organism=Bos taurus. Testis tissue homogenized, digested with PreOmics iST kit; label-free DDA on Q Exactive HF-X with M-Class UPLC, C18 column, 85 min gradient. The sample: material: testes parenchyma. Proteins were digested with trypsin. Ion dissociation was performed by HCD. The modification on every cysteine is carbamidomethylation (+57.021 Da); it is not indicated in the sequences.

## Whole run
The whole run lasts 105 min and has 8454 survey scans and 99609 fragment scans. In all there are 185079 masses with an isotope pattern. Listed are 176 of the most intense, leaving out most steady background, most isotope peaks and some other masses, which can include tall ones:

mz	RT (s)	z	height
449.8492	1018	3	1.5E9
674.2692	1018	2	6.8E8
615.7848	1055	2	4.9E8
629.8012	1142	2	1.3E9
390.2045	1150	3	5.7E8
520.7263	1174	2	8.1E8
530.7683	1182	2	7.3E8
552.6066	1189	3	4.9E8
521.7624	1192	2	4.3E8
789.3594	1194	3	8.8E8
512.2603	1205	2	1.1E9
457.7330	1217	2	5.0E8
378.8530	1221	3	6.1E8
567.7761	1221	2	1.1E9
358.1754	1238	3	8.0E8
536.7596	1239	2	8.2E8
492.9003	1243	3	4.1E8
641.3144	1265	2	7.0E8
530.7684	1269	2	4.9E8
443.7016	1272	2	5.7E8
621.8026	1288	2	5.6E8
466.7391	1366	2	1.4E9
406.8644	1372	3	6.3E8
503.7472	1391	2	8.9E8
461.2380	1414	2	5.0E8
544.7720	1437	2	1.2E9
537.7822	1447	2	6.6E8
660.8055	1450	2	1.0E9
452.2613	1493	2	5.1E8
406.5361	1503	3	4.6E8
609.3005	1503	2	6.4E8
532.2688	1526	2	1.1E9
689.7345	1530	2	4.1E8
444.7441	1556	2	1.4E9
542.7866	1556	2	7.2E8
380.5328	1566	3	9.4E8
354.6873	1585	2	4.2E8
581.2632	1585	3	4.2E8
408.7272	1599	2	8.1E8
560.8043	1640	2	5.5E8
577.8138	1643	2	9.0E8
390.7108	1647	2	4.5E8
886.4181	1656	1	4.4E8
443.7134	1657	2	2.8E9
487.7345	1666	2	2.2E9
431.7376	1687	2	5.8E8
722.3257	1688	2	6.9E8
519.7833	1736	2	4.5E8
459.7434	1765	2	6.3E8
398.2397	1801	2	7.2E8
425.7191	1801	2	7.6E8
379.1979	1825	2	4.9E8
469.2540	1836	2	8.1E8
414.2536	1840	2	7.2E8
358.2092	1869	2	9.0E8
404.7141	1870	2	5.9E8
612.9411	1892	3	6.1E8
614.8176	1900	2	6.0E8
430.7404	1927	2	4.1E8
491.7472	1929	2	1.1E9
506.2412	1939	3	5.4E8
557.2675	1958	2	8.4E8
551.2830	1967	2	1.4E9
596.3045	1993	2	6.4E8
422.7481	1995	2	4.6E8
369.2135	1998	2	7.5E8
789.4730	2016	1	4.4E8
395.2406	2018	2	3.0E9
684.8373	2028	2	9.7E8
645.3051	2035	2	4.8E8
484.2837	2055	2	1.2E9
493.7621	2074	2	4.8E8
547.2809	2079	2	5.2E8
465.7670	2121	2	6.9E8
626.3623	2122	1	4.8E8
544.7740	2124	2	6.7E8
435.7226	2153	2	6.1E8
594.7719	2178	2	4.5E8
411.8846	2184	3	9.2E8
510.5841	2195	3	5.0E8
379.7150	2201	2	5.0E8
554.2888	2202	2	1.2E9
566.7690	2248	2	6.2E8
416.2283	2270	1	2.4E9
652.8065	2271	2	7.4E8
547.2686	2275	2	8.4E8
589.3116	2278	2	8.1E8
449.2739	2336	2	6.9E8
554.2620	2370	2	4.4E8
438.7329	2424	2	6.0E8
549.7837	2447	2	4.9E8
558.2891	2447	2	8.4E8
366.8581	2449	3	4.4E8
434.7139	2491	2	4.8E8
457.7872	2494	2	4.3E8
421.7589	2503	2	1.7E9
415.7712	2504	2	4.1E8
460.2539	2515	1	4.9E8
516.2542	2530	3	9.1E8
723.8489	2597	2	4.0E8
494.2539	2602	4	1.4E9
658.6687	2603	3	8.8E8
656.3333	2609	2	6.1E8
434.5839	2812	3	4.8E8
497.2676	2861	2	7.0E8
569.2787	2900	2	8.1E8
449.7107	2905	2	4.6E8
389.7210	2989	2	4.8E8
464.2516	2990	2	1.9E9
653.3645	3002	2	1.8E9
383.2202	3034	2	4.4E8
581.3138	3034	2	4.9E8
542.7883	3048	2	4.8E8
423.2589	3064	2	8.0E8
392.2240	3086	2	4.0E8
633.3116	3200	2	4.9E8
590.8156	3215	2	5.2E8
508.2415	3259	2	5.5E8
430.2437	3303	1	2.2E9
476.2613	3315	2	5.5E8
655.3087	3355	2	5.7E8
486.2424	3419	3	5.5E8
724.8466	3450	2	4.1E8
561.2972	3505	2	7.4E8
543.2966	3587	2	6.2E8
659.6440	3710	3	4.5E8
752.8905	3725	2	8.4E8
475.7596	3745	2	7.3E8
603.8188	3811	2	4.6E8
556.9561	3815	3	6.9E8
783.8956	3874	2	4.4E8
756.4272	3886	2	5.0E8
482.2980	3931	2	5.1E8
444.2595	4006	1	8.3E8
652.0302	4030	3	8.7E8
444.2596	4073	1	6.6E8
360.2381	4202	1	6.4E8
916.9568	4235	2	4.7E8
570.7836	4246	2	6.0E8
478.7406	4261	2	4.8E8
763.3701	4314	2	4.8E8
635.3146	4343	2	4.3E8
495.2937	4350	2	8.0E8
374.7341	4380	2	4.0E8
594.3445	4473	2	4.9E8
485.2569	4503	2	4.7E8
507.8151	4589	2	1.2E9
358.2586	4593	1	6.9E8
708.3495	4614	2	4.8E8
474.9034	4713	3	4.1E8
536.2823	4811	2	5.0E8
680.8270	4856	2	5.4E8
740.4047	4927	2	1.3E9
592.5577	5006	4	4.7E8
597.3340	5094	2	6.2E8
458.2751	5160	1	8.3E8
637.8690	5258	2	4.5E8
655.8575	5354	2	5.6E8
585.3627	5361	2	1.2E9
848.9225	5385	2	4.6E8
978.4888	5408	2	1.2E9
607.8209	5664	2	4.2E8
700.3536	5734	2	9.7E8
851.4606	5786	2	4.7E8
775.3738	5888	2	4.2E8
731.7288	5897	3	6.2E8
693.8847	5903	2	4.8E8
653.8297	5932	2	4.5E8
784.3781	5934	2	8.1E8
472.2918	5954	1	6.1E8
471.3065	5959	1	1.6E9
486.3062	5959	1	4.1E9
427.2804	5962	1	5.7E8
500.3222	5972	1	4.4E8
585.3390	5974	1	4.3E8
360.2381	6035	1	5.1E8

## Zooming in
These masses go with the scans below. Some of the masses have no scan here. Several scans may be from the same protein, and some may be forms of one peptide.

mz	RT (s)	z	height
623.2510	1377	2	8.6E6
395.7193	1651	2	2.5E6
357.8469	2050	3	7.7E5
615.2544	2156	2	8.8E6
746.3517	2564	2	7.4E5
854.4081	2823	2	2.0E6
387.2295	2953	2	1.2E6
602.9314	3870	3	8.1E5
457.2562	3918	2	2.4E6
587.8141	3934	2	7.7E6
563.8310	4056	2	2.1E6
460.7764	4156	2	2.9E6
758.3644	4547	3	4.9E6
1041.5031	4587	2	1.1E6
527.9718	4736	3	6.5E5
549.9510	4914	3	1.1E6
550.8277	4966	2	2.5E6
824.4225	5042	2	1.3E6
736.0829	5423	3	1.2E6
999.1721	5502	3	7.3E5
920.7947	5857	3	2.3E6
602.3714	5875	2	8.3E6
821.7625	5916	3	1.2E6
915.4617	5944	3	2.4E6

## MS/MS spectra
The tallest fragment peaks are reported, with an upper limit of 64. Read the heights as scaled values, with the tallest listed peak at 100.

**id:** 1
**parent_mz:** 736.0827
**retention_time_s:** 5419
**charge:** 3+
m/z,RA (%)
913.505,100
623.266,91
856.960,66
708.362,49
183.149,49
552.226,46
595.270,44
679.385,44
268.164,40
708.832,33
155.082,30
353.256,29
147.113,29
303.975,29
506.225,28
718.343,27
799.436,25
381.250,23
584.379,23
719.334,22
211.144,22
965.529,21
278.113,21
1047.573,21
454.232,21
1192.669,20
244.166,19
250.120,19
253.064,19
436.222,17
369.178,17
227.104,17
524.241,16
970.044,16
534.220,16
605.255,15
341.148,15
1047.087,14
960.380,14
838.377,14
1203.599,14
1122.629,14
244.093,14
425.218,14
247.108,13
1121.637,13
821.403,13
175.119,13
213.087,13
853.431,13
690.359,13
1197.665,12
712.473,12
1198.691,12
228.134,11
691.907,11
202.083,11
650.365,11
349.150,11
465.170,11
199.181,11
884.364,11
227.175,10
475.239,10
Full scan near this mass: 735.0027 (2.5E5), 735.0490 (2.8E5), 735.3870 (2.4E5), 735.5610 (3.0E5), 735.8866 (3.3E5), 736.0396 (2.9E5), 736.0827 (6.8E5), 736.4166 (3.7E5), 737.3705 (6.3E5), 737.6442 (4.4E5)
Candidates:
1) IGPILDTDALQEEVKPVLQK (prob. 0.99)
From: Protein phosphatase 2 scaffold subunit Abeta (PPP2R1B, A0AAA9T6W7)
Explained peaks:
913.505  y16++
856.960  y15++
679.385  y18+++
268.164  b3
353.256  a4
147.113  y1
799.436  y14++
381.250  b4
584.379  y5
244.166  y4++
970.044  y17++
1047.087  y19++
712.473  y6

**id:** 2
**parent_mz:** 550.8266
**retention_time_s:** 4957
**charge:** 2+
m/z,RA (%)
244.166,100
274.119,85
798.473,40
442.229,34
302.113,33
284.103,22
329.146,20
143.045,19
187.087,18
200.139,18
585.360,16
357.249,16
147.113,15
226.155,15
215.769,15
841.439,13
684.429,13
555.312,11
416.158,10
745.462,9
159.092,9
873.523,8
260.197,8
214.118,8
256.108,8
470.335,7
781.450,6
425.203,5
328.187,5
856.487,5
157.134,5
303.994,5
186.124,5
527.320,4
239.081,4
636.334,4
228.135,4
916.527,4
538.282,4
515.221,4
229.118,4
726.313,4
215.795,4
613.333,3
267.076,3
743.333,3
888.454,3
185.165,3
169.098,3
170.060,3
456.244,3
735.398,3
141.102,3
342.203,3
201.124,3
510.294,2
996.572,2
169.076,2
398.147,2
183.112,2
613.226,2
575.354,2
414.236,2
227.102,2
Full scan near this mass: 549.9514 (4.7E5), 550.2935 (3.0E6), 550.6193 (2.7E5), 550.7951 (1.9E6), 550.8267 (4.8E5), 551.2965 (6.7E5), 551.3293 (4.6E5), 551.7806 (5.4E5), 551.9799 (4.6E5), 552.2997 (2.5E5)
Candidates:
1) NIQGLFAPLK (prob. 0.90)
From: Proteasome maturation protein (POMP, Q3SZV5)
Explained peaks:
200.139  a2
357.249  y3
147.113  y1
745.462  y7
873.523  y8
260.197  y2
856.487  y8-NH3
228.135  b2
575.354  y5
Probable second peptide in the scan: DWNVDLIPK, charge 2, m/z 550.29; its peaks: y2 244.166, b2 302.113, b3 416.158, y4 470.335, y5 585.360, y6 684.429, b6 743.333, y7 798.473

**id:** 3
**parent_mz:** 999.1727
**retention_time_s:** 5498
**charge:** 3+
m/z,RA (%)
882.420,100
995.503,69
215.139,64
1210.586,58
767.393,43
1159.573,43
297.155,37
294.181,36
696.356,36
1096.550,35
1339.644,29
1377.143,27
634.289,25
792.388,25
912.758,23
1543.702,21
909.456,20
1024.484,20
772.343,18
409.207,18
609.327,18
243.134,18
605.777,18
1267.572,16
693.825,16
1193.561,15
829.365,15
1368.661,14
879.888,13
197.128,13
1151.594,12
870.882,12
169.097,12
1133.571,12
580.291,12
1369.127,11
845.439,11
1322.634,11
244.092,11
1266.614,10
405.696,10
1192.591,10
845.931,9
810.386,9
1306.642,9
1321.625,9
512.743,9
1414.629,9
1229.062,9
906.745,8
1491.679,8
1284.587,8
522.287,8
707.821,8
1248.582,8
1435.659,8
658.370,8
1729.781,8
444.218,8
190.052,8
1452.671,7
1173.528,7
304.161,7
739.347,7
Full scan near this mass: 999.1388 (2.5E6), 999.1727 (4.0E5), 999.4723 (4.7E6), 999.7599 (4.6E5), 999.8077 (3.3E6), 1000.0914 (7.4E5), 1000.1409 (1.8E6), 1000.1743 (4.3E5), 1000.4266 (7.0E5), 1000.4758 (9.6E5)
Candidates:
1) LLIQHPLDSQVAMNEFPAAQPLYDER (prob. 0.60)
2) other (prob. 0.40)
From: Protein diaphanous homolog 2 (DIAPH2, A0A3Q1MNK0), if the peptide is right
Explained peaks:
1159.573  y10
792.388  y6
1024.484  y18-H2O++
580.291  y10++
845.439  b15++
1306.642  y11
658.370  b12++
304.161  y2

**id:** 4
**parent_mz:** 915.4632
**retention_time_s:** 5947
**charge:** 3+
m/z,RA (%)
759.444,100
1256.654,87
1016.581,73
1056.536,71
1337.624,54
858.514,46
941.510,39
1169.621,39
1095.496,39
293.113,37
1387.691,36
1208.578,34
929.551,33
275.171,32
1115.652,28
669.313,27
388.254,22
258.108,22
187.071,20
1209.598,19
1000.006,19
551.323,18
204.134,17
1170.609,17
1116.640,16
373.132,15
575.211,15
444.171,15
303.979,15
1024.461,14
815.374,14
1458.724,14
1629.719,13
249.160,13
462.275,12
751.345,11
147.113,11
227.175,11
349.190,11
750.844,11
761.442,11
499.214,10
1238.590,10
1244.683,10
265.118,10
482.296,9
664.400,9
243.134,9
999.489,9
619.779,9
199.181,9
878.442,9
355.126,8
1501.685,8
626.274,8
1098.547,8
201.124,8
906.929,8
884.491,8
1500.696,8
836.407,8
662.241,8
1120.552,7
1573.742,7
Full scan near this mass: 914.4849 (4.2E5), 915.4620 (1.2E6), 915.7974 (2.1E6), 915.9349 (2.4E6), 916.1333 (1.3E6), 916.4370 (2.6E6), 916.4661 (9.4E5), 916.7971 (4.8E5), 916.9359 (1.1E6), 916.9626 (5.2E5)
Candidates:
1) VDIDDHTDLALEYEVSAVPTVLAMK (prob. 0.99)
From: Thioredoxin, mitochondrial (TXN2, Q95108)
Explained peaks:
759.444  y7
1016.581  y10
1337.624  b12
858.514  y8
1095.496  b10
293.113  internal EY
1208.578  b11
929.551  y9
1115.652  y11
669.313  b12++
1024.461  b9
815.374  b14++
1629.719  b14
462.275  y4
751.345  b13++ isotope
147.113  y1
349.190  y3
750.844  b13++
1244.683  y12
265.118  internal EY-CO
482.296  internal PTVLA
243.134  internal LE
201.124  internal TV
1500.696  b13
Probable second peptide in the scan: GEADAMSLDGGYLYIAGK, charge 2, m/z 915.93; its peaks: b2 187.071, y2 204.134, b3 258.108, y3 275.171, y4 388.254, b5 444.171, y5 551.323, b6 575.211, b7 662.241, y6 664.400, y8 884.491, y9 941.510, y10 1056.536, y11 1169.621, y12 1256.654, y13 1387.691, y14 1458.724

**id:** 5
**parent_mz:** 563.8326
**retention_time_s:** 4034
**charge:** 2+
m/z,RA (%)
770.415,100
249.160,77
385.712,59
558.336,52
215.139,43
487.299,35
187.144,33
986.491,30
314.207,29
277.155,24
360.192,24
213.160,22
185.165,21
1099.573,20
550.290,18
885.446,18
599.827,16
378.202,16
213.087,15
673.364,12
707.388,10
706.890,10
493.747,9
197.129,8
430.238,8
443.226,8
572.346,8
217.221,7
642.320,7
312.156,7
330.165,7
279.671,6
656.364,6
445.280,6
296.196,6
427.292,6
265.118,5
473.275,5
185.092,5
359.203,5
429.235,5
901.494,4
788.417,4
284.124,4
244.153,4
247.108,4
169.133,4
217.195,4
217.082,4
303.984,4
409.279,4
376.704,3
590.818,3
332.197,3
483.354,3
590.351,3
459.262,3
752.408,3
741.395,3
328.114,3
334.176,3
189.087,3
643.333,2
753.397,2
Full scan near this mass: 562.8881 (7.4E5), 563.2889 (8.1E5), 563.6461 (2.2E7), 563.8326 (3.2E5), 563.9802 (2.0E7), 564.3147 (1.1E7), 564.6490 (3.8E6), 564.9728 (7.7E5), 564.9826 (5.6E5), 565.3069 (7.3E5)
Candidates: not identified
Several fragments fit a peptide of similar m/z: LYTLVLTDPDAPSRK, charge 3, m/z 563.65; its peaks: b2 277.155, b3 378.202, y4 487.299, y5 558.336, b5 590.351, y6 673.364, y7 770.415, y8 885.446, y9 986.491, y10 1099.573

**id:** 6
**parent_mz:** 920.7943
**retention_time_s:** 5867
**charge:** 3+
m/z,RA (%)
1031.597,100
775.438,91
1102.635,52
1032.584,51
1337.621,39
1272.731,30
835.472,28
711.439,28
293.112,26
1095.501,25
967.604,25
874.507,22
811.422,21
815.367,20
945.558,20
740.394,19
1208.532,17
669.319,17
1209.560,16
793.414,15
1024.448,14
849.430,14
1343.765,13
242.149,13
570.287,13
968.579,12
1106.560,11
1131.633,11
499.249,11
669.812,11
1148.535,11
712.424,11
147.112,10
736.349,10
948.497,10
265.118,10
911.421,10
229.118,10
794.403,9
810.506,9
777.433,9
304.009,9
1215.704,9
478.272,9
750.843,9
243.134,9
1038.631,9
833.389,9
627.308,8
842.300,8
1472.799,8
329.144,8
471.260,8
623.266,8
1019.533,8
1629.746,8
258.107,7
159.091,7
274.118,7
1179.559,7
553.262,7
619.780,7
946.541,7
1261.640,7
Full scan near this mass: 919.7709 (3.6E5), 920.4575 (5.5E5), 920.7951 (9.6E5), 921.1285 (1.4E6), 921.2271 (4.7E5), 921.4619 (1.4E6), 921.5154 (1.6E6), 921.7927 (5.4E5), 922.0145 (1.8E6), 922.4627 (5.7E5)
Against scan 4, the neutral mass is about 15.99 Da heavier. Recurring here: scan 4's b9, b10, b12, b12++, b13++, b14, b14++ and y1. Shifted by that mass: scan 4's y4 to 478.272, y7 to 775.438, y8 to 874.507, y9 to 945.558, y10 to 1032.584.
Candidates:
1) VDIDDHTDLALEYEVSAVPTVLAM(+15.99)K (prob. 0.90)
From: Thioredoxin, mitochondrial (TXN2, Q95108)
Explained peaks:
775.438  y7
1032.584  y10
1337.621  b12
711.439  y7-CH4SO
1095.501  b10
874.507  y8
815.367  b14++
945.558  y9
669.319  b12++
1024.448  b9
849.430  y23+++
968.579  y10-CH4SO
1131.633  y11
147.112  y1
810.506  y8-CH4SO
478.272  y4
750.843  b13++
1629.746  b14

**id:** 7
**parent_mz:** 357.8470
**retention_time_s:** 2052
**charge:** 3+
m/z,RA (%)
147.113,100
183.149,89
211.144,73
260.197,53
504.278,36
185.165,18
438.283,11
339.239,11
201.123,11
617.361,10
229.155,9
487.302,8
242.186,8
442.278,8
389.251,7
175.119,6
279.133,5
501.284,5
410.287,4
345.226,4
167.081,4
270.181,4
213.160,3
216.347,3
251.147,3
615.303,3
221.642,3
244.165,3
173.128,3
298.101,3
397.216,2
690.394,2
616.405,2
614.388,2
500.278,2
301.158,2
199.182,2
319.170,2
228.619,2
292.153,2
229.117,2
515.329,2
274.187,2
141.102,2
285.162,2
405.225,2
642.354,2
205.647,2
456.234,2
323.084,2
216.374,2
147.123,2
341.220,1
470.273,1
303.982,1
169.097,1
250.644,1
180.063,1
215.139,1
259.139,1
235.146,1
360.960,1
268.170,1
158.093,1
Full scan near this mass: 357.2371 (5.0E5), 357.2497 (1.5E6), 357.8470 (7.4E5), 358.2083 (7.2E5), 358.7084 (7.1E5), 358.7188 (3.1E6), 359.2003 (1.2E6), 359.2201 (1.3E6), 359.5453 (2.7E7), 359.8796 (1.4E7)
Candidates:
1) EMEILHSGR (prob. 0.90)
From: Complement component C6 (C6, Q29RU4)
Explained peaks:
175.119  y1
397.216  y7-H2O++
301.158  y3-H2O
319.170  y3
228.619  y4++
285.162  y5++
456.234  y4
158.093  y1-NH3

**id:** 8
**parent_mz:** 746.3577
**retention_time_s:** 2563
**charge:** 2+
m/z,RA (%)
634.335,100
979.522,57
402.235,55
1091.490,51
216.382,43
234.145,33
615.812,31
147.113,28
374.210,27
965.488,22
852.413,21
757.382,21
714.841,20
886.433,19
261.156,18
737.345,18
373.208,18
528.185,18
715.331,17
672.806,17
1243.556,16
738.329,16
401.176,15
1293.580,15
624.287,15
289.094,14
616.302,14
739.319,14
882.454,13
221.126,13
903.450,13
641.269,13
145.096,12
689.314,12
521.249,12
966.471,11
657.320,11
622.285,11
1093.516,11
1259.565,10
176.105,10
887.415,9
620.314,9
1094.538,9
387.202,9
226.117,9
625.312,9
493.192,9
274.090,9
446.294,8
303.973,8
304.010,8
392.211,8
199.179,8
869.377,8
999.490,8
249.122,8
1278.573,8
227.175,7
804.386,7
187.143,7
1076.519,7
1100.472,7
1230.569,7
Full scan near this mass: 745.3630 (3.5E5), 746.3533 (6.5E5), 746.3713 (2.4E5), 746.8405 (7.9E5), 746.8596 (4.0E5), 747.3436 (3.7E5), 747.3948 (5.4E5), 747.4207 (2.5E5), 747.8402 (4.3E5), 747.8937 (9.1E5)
Candidates:
1) FTDELEHVESASK (prob. 0.90)
From: Protein diaphanous homolog 2 (DIAPH2, A0A3Q1MNK0)
Explained peaks:
234.145  y2
147.113  y1
374.210  y4-H2O
757.382  y7
886.433  y8
737.345  p-H2O++
672.806  y12++
1243.556  y11
221.126  a2
521.249  y5
622.285  y11++
620.314  y6
493.192  b4
392.211  y4
869.377  y8-NH3
999.490  y9
249.122  b2
1100.472  b9
Probable second peptide in the scan: DM(+15.99)HQILDAYENK, charge 2, m/z 746.84; its peaks: y2 261.156, b4 528.185, b5 641.269, y6 739.319, y8 965.488

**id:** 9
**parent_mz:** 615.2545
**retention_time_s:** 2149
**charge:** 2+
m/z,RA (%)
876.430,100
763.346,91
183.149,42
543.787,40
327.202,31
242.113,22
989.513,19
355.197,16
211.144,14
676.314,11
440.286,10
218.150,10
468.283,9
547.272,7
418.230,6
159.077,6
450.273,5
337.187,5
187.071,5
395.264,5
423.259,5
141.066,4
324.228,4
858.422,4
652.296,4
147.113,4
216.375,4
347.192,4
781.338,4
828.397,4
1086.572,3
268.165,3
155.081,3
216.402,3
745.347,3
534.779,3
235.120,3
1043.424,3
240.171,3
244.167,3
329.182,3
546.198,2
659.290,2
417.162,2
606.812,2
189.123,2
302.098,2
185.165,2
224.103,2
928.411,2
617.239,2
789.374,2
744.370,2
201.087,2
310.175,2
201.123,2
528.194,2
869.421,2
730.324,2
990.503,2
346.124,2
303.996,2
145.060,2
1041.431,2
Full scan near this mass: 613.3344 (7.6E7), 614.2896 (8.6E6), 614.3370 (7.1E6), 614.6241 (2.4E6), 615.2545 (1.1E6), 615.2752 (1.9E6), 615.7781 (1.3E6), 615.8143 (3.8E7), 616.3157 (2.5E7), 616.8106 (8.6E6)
Candidates:
1) GEDFESMDATK (prob. 0.90)
From: Endoplasmic reticulum resident protein 27 (ERP27, Q32L47)
Explained peaks:
159.077  a2
187.071  b2
652.296  y6
147.113  y1
781.338  y7
1043.424  y9
302.098  b3
928.411  y8
Probable second peptide in the scan: SGPILSEEAEAK, charge 2, m/z 615.81; its peaks: b2 145.060, y2 218.150, b3 242.113, y3 347.192, b4 355.197, y4 418.230, b5 468.283, y5 547.272, y6 676.314, y7 763.346, y8 876.430, y9 989.513, y10 1086.572

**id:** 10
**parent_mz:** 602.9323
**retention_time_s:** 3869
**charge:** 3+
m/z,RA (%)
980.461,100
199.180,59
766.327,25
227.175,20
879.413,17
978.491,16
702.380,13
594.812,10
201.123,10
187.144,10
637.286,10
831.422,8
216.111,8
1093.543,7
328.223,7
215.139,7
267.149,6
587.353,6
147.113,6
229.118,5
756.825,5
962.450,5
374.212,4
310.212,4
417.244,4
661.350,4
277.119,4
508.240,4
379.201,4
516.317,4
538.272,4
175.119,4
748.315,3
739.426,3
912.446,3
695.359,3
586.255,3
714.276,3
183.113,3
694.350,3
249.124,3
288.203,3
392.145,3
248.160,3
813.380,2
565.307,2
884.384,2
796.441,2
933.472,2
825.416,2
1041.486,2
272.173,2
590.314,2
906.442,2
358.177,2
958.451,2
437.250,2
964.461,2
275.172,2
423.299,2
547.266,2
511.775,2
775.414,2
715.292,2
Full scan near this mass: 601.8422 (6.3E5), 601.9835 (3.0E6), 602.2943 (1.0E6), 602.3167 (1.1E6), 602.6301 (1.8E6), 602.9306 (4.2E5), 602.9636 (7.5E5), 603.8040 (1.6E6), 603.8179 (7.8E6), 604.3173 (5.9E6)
Candidates:
1) FFTFDHQAVYECDK (prob. 0.90)
From: C4b-binding protein alpha chain (C4BPA, Q28065)
Explained peaks:
267.149  a2
147.113  y1
756.825  y12++
748.315  y12-NH3++
714.276  y5
884.384  y7
Probable second peptide in the scan: LITLEEEMTK, charge 2, m/z 603.82; its peaks: b2 227.175, y2 248.160, b3 328.223, y3 379.201, y4 508.240, y5 637.286, y6 766.327, y7 879.413, y8 980.461, y9 1093.543

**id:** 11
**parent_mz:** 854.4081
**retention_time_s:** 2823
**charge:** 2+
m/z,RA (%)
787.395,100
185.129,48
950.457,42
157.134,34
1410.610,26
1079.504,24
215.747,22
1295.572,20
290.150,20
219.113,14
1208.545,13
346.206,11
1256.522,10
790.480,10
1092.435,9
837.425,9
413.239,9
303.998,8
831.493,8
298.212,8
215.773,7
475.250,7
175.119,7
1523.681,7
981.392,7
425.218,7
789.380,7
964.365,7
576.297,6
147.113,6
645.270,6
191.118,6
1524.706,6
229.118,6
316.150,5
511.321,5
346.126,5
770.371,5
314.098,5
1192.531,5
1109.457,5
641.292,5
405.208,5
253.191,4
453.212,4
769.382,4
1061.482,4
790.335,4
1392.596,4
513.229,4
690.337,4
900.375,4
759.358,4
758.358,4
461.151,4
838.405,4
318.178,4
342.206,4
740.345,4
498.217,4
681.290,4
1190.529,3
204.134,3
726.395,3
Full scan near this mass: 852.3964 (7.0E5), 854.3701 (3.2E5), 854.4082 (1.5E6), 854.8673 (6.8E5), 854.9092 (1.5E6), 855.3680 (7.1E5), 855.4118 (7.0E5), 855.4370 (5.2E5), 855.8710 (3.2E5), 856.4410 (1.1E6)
Candidates:
1) ALLDSEEYPNTEAQK (prob. 0.99)
From: Thiopurine S-methyltransferase (TPMT, Q17QQ2)
Explained peaks:
787.395  y7
185.129  b2
950.457  y8
157.134  a2
1410.610  y12
1079.504  y9
1295.572  y11
1208.545  y10
346.206  y3
413.239  b4
298.212  b3
475.250  y4
1523.681  y13
576.297  y5
147.113  y1
229.118  internal LD
316.150  internal LDS
346.126  internal SEE
770.371  y7-NH3
641.292  internal PNTEAQ
769.382  y7-H2O
1061.482  y9-H2O
1392.596  y12-H2O
513.229  internal PNTEA
690.337  y6
758.358  b7
461.151  internal DSEE
740.345  b7-H2O
1190.529  y10-H2O
Probable second peptide in the scan: FAAYFQQGDM(+15.99)ESNGK, charge 2, m/z 854.87; its peaks: y2 204.134, b2 219.113, b3 290.150, y3 318.178, y4 405.208, b4 453.212, y6 681.290, y9 981.392, y10 1109.457, y11 1256.522

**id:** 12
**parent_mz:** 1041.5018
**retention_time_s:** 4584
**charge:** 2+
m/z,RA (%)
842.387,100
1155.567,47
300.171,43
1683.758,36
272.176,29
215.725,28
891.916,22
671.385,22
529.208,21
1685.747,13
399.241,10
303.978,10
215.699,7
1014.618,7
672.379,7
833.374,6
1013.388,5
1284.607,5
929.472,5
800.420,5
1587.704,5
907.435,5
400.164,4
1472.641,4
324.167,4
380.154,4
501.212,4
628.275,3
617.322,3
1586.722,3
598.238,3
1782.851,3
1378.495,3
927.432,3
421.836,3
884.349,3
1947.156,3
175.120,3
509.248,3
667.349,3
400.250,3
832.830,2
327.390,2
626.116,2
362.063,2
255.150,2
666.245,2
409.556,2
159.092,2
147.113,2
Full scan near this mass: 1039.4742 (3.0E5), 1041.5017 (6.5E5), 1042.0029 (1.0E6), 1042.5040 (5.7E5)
Candidates:
1) WIVPGGGMEPEEEPGTAAVR (prob. 0.99)
From: Diphosphoinositol polyphosphate phosphohydrolase 1 (NUDT3, A2VE79)
Explained peaks:
842.387  y17++
1155.567  y11
300.171  b2
1683.758  y17
272.176  a2
891.916  y18++
671.385  y7
529.208  internal PGGGME
399.241  b3
833.374  y17-H2O++
1284.607  y12
929.472  y9
800.420  y8
400.164  internal PGGGM
1472.641  y14
1586.722  y16
1782.851  y18
927.432  b9
175.120  y1
667.349  b7
159.092  immonium W

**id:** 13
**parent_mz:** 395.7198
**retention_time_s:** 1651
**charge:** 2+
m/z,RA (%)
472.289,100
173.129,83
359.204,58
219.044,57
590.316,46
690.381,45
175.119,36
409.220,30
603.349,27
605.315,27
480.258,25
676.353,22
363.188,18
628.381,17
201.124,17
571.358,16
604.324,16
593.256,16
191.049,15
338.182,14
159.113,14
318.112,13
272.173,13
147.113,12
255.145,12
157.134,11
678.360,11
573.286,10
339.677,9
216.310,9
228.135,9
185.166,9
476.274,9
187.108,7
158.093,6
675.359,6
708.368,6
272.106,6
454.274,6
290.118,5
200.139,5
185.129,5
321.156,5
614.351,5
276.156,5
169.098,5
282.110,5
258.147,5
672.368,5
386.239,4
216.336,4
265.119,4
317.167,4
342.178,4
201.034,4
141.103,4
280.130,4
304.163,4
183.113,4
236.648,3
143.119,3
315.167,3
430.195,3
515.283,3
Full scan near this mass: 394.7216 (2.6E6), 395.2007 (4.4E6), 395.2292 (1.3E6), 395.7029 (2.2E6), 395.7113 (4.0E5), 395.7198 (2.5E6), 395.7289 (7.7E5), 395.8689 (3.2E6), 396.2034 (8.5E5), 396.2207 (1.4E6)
Candidates:
1) SLNLSEK (prob. 0.99)
From: Protein diaphanous homolog 2 (DIAPH2, A0A3Q1MNK0)
Explained peaks:
173.129  a2
590.316  y5
363.188  y3
201.124  b2
147.113  y1
573.286  y5-NH3
476.274  y4
276.156  y2
258.147  y2-H2O
183.113  b2-H2O
315.167  b3
515.283  b5

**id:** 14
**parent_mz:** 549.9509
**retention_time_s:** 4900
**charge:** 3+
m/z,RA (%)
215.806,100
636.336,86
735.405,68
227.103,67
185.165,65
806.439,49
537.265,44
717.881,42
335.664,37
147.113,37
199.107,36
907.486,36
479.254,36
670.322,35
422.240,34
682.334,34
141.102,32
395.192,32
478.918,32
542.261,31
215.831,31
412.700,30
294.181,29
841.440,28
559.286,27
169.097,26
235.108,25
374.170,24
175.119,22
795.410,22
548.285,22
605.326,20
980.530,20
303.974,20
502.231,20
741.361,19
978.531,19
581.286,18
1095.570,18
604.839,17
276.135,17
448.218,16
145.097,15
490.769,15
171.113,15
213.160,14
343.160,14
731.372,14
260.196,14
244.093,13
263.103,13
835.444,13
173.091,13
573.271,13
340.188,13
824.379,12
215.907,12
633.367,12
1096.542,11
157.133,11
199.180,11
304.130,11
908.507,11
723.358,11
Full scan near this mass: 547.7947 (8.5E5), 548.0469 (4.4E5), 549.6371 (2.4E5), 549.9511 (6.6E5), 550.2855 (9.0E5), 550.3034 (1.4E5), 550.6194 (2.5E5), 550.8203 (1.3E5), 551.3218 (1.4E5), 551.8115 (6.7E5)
Candidates:
1) PAPEFQATAVVDGAFK (prob. 0.99)
From: Peroxiredoxin-2 (PRDX2, Q9BGI3)
Explained peaks:
636.336  y6
735.405  y7
806.439  y8
537.265  y5
147.113  y1
907.486  y9
670.322  b6
422.240  y4
141.102  a2
395.192  b4
542.261  b5
294.181  y2
169.097  b2
374.170  internal PEF
502.231  internal PEFQ
741.361  b7
978.531  y10
276.135  internal GAF
448.218  internal FQAT
343.160  internal VDGA
731.372  y14-H2O++
244.093  internal DGA
573.271  internal PEFQA

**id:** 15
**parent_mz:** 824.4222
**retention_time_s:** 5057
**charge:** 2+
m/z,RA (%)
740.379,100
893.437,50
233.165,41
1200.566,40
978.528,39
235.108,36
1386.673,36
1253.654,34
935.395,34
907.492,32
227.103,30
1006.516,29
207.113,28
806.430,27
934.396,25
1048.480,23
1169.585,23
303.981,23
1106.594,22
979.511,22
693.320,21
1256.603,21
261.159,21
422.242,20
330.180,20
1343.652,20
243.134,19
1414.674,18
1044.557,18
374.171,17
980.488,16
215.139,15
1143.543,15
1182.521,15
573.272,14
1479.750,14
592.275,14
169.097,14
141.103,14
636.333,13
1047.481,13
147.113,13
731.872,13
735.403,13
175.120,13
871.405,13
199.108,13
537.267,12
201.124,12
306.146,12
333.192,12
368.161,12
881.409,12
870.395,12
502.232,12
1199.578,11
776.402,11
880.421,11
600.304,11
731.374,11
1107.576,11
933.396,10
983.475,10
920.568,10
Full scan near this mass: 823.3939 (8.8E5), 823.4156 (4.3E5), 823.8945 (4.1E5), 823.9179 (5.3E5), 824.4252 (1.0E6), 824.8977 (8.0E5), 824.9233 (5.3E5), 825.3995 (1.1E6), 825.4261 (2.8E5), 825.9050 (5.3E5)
The same neutral mass as scan 14, in a different charge state, but 3 min later. The peaks in common include that scan's b2, y1, y4, y5, y6, y7, y9 and y10.
Candidates:
1) PAPEFQATAVVDGAFK (prob. 0.98)
From: Peroxiredoxin-2 (PRDX2, Q9BGI3)
Explained peaks:
740.379  y14++
978.528  y10
1253.654  y12
907.492  y9
1106.594  y11
422.242  y4
374.171  internal PEF
573.272  internal PEFQA
1479.750  y14
169.097  b2
141.103  a2
636.333  y6
147.113  y1
731.872  y14-NH3++
735.403  y7
537.267  y5
502.232  internal PEFQ
731.374  y14-H2O++

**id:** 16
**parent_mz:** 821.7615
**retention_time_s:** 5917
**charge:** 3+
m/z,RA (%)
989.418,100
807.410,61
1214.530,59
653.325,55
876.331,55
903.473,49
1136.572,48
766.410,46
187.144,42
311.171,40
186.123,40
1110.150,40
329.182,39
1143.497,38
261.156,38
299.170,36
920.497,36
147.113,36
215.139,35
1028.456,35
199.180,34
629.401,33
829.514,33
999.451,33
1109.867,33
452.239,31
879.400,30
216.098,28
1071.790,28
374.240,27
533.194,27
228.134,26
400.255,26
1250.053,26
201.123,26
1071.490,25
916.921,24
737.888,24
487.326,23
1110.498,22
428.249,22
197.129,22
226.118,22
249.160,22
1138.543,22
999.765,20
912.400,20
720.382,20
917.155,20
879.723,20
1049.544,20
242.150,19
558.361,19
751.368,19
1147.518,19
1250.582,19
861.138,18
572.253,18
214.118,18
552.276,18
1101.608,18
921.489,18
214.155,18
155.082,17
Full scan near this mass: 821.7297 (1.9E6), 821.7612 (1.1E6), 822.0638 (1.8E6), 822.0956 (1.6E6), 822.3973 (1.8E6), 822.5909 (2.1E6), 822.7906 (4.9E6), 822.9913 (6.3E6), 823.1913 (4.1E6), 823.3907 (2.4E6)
Candidates:
1) ALNLFQGSVEDTSGSQSLAALLNK (prob. 0.90)
From: DNA mismatch repair protein Msh2 (MSH2, Q3MHE4)
Explained peaks:
261.156  y2
299.170  b3
147.113  y1
629.401  y6
829.514  y8
374.240  y3
487.326  y4
558.361  y5

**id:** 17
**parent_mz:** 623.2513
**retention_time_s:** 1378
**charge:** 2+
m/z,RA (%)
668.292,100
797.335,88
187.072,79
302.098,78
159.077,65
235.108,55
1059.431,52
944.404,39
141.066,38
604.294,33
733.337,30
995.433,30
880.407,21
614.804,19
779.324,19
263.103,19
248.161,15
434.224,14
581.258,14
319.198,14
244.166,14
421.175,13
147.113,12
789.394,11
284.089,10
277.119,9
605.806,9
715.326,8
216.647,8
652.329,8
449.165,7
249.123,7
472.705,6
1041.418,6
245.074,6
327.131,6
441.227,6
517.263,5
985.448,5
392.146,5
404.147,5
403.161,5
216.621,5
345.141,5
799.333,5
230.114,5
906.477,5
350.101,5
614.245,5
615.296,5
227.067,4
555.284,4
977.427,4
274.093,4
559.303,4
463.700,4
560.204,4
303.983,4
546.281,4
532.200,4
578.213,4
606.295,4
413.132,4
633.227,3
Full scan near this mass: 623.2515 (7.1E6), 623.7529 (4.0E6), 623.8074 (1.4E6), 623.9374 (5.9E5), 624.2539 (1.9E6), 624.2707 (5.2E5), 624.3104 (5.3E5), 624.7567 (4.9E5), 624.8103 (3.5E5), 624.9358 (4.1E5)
Relative to scan 9, the neutral mass is about 15.99 Da heavier. The peaks in common include scan 9's b2, b3 and y1. Shifted by that mass: scan 9's y6 to 668.292, y7 to 797.335, y8 to 944.404, y9 to 1059.431.
Candidates:
1) GEDFESM(+15.99)DATK (prob. 0.99)
From: Endoplasmic reticulum resident protein 27 (ERP27, Q32L47)
Explained peaks:
668.292  y6
797.335  y7
187.072  b2
302.098  b3
159.077  a2
235.108  internal DF-CO
1059.431  y9
944.404  y8
604.294  y6-CH4SO
733.337  y7-CH4SO
995.433  y9-CH4SO
880.407  y8-CH4SO
779.324  y7-H2O
263.103  internal DF
248.161  y2
434.224  y4
581.258  y5
319.198  y3
421.175  a4
147.113  y1
284.089  b3-H2O
277.119  internal FE
449.165  b4
249.123  internal FE-CO
472.705  y8++
1041.418  y9-H2O
517.263  y5-CH4SO
392.146  internal EDF
350.101  internal SM(+15.99)D
614.245  p-H2O++
463.700  y8-H2O++
560.204  b5-H2O
578.213  b5

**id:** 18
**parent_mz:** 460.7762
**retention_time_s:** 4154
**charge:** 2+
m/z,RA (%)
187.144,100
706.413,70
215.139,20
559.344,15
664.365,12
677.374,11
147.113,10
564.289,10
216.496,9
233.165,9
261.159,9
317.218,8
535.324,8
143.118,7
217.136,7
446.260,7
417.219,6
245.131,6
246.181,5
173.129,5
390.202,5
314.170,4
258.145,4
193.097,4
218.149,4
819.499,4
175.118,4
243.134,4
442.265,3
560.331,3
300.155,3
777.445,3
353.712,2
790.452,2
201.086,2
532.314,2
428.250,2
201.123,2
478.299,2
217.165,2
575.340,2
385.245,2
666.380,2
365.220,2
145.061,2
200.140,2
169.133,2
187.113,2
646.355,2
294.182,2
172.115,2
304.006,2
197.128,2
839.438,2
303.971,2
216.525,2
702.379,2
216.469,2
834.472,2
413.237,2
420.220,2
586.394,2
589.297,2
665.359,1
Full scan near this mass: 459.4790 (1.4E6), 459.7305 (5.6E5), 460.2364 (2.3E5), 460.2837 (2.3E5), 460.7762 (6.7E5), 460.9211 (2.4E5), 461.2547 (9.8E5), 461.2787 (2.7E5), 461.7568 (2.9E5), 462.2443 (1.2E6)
Candidates:
1) TLFLEAVK (prob. 0.99)
From: Protein diaphanous homolog 2 (DIAPH2, A0A3Q1MNK0)
Explained peaks:
187.144  a2
706.413  y6
215.139  b2
559.344  y5
147.113  y1
233.165  internal LF-CO
261.159  internal LF
317.218  y3
446.260  y4
246.181  y2
390.202  internal FLE
314.170  internal LEA
819.499  y7
243.134  internal LE
300.155  internal EAV
353.712  y6++
201.086  internal EA
428.250  y4-H2O
197.128  b2-H2O
413.237  internal LEAV
Probable second peptide in the scan: SGLEGLFAK, charge 2, m/z 461.25; its peaks: b2 145.061, y2 218.149, b3 258.145, y3 365.220, y4 478.299, y5 535.324, y6 664.365, y7 777.445, y8 834.472

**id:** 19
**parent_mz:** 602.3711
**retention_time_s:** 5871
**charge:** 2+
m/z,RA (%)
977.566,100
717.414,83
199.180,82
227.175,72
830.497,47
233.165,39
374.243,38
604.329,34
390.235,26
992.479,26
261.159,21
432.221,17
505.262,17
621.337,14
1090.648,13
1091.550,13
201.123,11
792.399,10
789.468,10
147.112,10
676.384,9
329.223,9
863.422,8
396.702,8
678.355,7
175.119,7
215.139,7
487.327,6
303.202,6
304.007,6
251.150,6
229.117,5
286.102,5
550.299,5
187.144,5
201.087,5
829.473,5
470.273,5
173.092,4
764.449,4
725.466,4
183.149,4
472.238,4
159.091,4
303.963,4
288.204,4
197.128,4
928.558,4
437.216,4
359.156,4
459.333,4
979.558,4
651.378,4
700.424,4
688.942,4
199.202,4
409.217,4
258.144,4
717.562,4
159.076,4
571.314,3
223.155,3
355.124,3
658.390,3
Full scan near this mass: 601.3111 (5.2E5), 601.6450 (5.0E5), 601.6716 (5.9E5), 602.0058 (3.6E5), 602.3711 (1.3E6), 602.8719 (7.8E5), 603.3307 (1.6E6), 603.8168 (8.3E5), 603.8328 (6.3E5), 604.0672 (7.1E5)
Candidates:
1) ILFILVDSGVK (prob. 0.99)
From: Endoplasmic reticulum resident protein 27 (ERP27, Q32L47)
Explained peaks:
977.566  y9
717.414  y7
199.180  a2
227.175  b2
830.497  y8
233.165  internal LF-CO
374.243  b3
604.329  y6
390.235  y4
261.159  internal LF
505.262  y5
1090.648  y10
147.112  y1
487.327  b4
303.202  y3
359.156  internal VDSG
459.333  a4

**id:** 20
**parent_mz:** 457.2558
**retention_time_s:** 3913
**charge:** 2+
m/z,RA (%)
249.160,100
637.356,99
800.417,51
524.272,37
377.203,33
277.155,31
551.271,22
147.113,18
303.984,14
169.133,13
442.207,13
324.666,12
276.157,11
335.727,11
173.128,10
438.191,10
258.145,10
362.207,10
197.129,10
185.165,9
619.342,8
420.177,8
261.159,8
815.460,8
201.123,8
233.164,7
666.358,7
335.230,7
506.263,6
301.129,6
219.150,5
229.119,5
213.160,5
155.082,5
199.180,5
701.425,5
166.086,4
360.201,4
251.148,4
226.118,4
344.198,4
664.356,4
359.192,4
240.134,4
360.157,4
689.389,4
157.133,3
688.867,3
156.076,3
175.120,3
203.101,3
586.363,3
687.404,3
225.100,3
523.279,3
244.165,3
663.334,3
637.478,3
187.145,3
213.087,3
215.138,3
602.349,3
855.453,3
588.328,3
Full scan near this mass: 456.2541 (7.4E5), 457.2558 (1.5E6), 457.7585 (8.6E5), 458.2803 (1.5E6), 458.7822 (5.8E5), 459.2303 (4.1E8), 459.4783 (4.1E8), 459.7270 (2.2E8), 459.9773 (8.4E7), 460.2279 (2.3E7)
Candidates:
1) LYLFTEK (prob. 0.99)
From: Thiopurine S-methyltransferase (TPMT, Q17QQ2)
Explained peaks:
249.160  a2
637.356  y5
800.417  y6
524.272  y4
377.203  y3
277.155  b2
147.113  y1
276.157  y2
258.145  y2-H2O
362.207  internal LFT
619.342  y5-H2O
261.159  internal LF
233.164  internal LF-CO
506.263  y4-H2O
344.198  internal LFT-H2O
359.192  y3-H2O

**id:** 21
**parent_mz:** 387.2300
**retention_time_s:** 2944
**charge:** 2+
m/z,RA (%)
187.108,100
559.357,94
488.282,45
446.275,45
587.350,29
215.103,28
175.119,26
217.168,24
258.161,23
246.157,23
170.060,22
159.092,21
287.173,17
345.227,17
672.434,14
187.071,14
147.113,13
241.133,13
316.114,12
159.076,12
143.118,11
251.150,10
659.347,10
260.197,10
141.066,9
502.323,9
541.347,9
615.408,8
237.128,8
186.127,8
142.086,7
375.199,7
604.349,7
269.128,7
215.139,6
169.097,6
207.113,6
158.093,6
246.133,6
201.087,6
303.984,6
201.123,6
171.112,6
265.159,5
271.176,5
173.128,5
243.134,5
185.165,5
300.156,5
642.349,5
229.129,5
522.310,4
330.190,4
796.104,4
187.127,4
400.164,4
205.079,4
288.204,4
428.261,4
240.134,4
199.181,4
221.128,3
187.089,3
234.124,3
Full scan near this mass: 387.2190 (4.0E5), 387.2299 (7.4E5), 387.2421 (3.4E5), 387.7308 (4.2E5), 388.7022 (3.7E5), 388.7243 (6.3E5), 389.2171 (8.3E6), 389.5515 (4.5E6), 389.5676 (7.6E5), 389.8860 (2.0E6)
Candidates:
1) DVLTGLR (prob. 0.95)
From: Complement component C6 (C6, Q29RU4)
Explained peaks:
187.108  a2
559.357  y5
446.275  y4
215.103  b2
175.119  y1
345.227  y3
541.347  y5-H2O
158.093  y1-NH3
271.176  y2-NH3
288.204  y2
428.261  y4-H2O

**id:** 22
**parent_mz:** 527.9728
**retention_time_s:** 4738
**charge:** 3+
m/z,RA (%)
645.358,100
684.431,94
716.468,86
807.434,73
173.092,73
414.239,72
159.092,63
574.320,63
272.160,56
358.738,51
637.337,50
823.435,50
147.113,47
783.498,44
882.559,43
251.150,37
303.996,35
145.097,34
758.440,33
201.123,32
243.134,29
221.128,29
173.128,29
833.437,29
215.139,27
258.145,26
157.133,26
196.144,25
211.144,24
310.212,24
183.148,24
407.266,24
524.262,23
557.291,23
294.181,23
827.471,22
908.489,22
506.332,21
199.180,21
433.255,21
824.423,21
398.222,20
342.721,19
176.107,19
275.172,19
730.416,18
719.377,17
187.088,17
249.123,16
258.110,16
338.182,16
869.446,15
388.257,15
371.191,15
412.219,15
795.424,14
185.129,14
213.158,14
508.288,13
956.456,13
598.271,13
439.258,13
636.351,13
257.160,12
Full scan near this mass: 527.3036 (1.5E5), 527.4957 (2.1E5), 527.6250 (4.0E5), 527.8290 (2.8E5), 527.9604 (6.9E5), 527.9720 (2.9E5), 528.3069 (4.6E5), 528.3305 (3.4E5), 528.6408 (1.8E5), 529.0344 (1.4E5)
Candidates:
1) IHSIQGTEPLVLFK (prob. 0.99)
From: Nucleolar protein 11 (NOL11, Q3MHH2)
Explained peaks:
716.468  y6
358.738  y6++
147.113  y1
251.150  b2
310.212  y5++
407.266  y3
294.181  y2
506.332  y4
433.255  b4-H2O
719.377  b7-H2O
338.182  b3
636.351  b6

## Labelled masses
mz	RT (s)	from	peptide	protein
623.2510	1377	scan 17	GEDFESM(+15.99)DATK	ERP27
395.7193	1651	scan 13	SLNLSEK	DIAPH2
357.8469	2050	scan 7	EMEILHSGR	C6
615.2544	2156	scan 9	GEDFESMDATK	ERP27
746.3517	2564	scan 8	FTDELEHVESASK	DIAPH2
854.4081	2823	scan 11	ALLDSEEYPNTEAQK	TPMT
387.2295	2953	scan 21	DVLTGLR	C6
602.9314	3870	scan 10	FFTFDHQAVYECDK	C4BPA
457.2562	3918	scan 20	LYLFTEK	TPMT
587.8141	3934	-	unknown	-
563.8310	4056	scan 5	unknown	-
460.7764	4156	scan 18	TLFLEAVK	DIAPH2
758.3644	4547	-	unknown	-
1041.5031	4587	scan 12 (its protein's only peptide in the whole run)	WIVPGGGMEPEEEPGTAAVR	NUDT3 (rests on one peptide)
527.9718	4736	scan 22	IHSIQGTEPLVLFK	NOL11
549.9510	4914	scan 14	PAPEFQATAVVDGAFK	PRDX2
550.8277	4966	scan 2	NIQGLFAPLK	POMP
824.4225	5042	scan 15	PAPEFQATAVVDGAFK	PRDX2
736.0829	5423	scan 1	IGPILDTDALQEEVKPVLQK	PPP2R1B
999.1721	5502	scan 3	LLIQHPLDSQVAMNEFPAAQPLYDER (uncertain)	DIAPH2, if the peptide is right
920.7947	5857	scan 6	VDIDDHTDLALEYEVSAVPTVLAM(+15.99)K	TXN2
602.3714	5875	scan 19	ILFILVDSGVK	ERP27
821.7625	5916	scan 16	ALNLFQGSVEDTSGSQSLAALLNK	MSH2
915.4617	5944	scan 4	VDIDDHTDLALEYEVSAVPTVLAMK	TXN2

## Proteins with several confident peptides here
- Scans 7 and 21: 2 peptides of Complement component C6 (C6, Q29RU4). These scans cover residues 764-770 and 923-931 of its 932 residues.
- Scans 8, 13 and 18: 3 peptides of Protein diaphanous homolog 2 (DIAPH2, A0A3Q1MNK0). These scans cover residues 88-94, 883-895 and 989-996 of its 1116 residues. Scan 3 may belong here too.
- Scans 9, 17 and 19: 2 peptides of Endoplasmic reticulum resident protein 27 (ERP27, Q32L47). These scans cover residues 120-130 and 192-202 of its 272 residues.
- Scans 11 and 20: 2 peptides of Thiopurine S-methyltransferase (TPMT, Q17QQ2). These scans cover residues 6-20 and 239-245 of its 245 residues.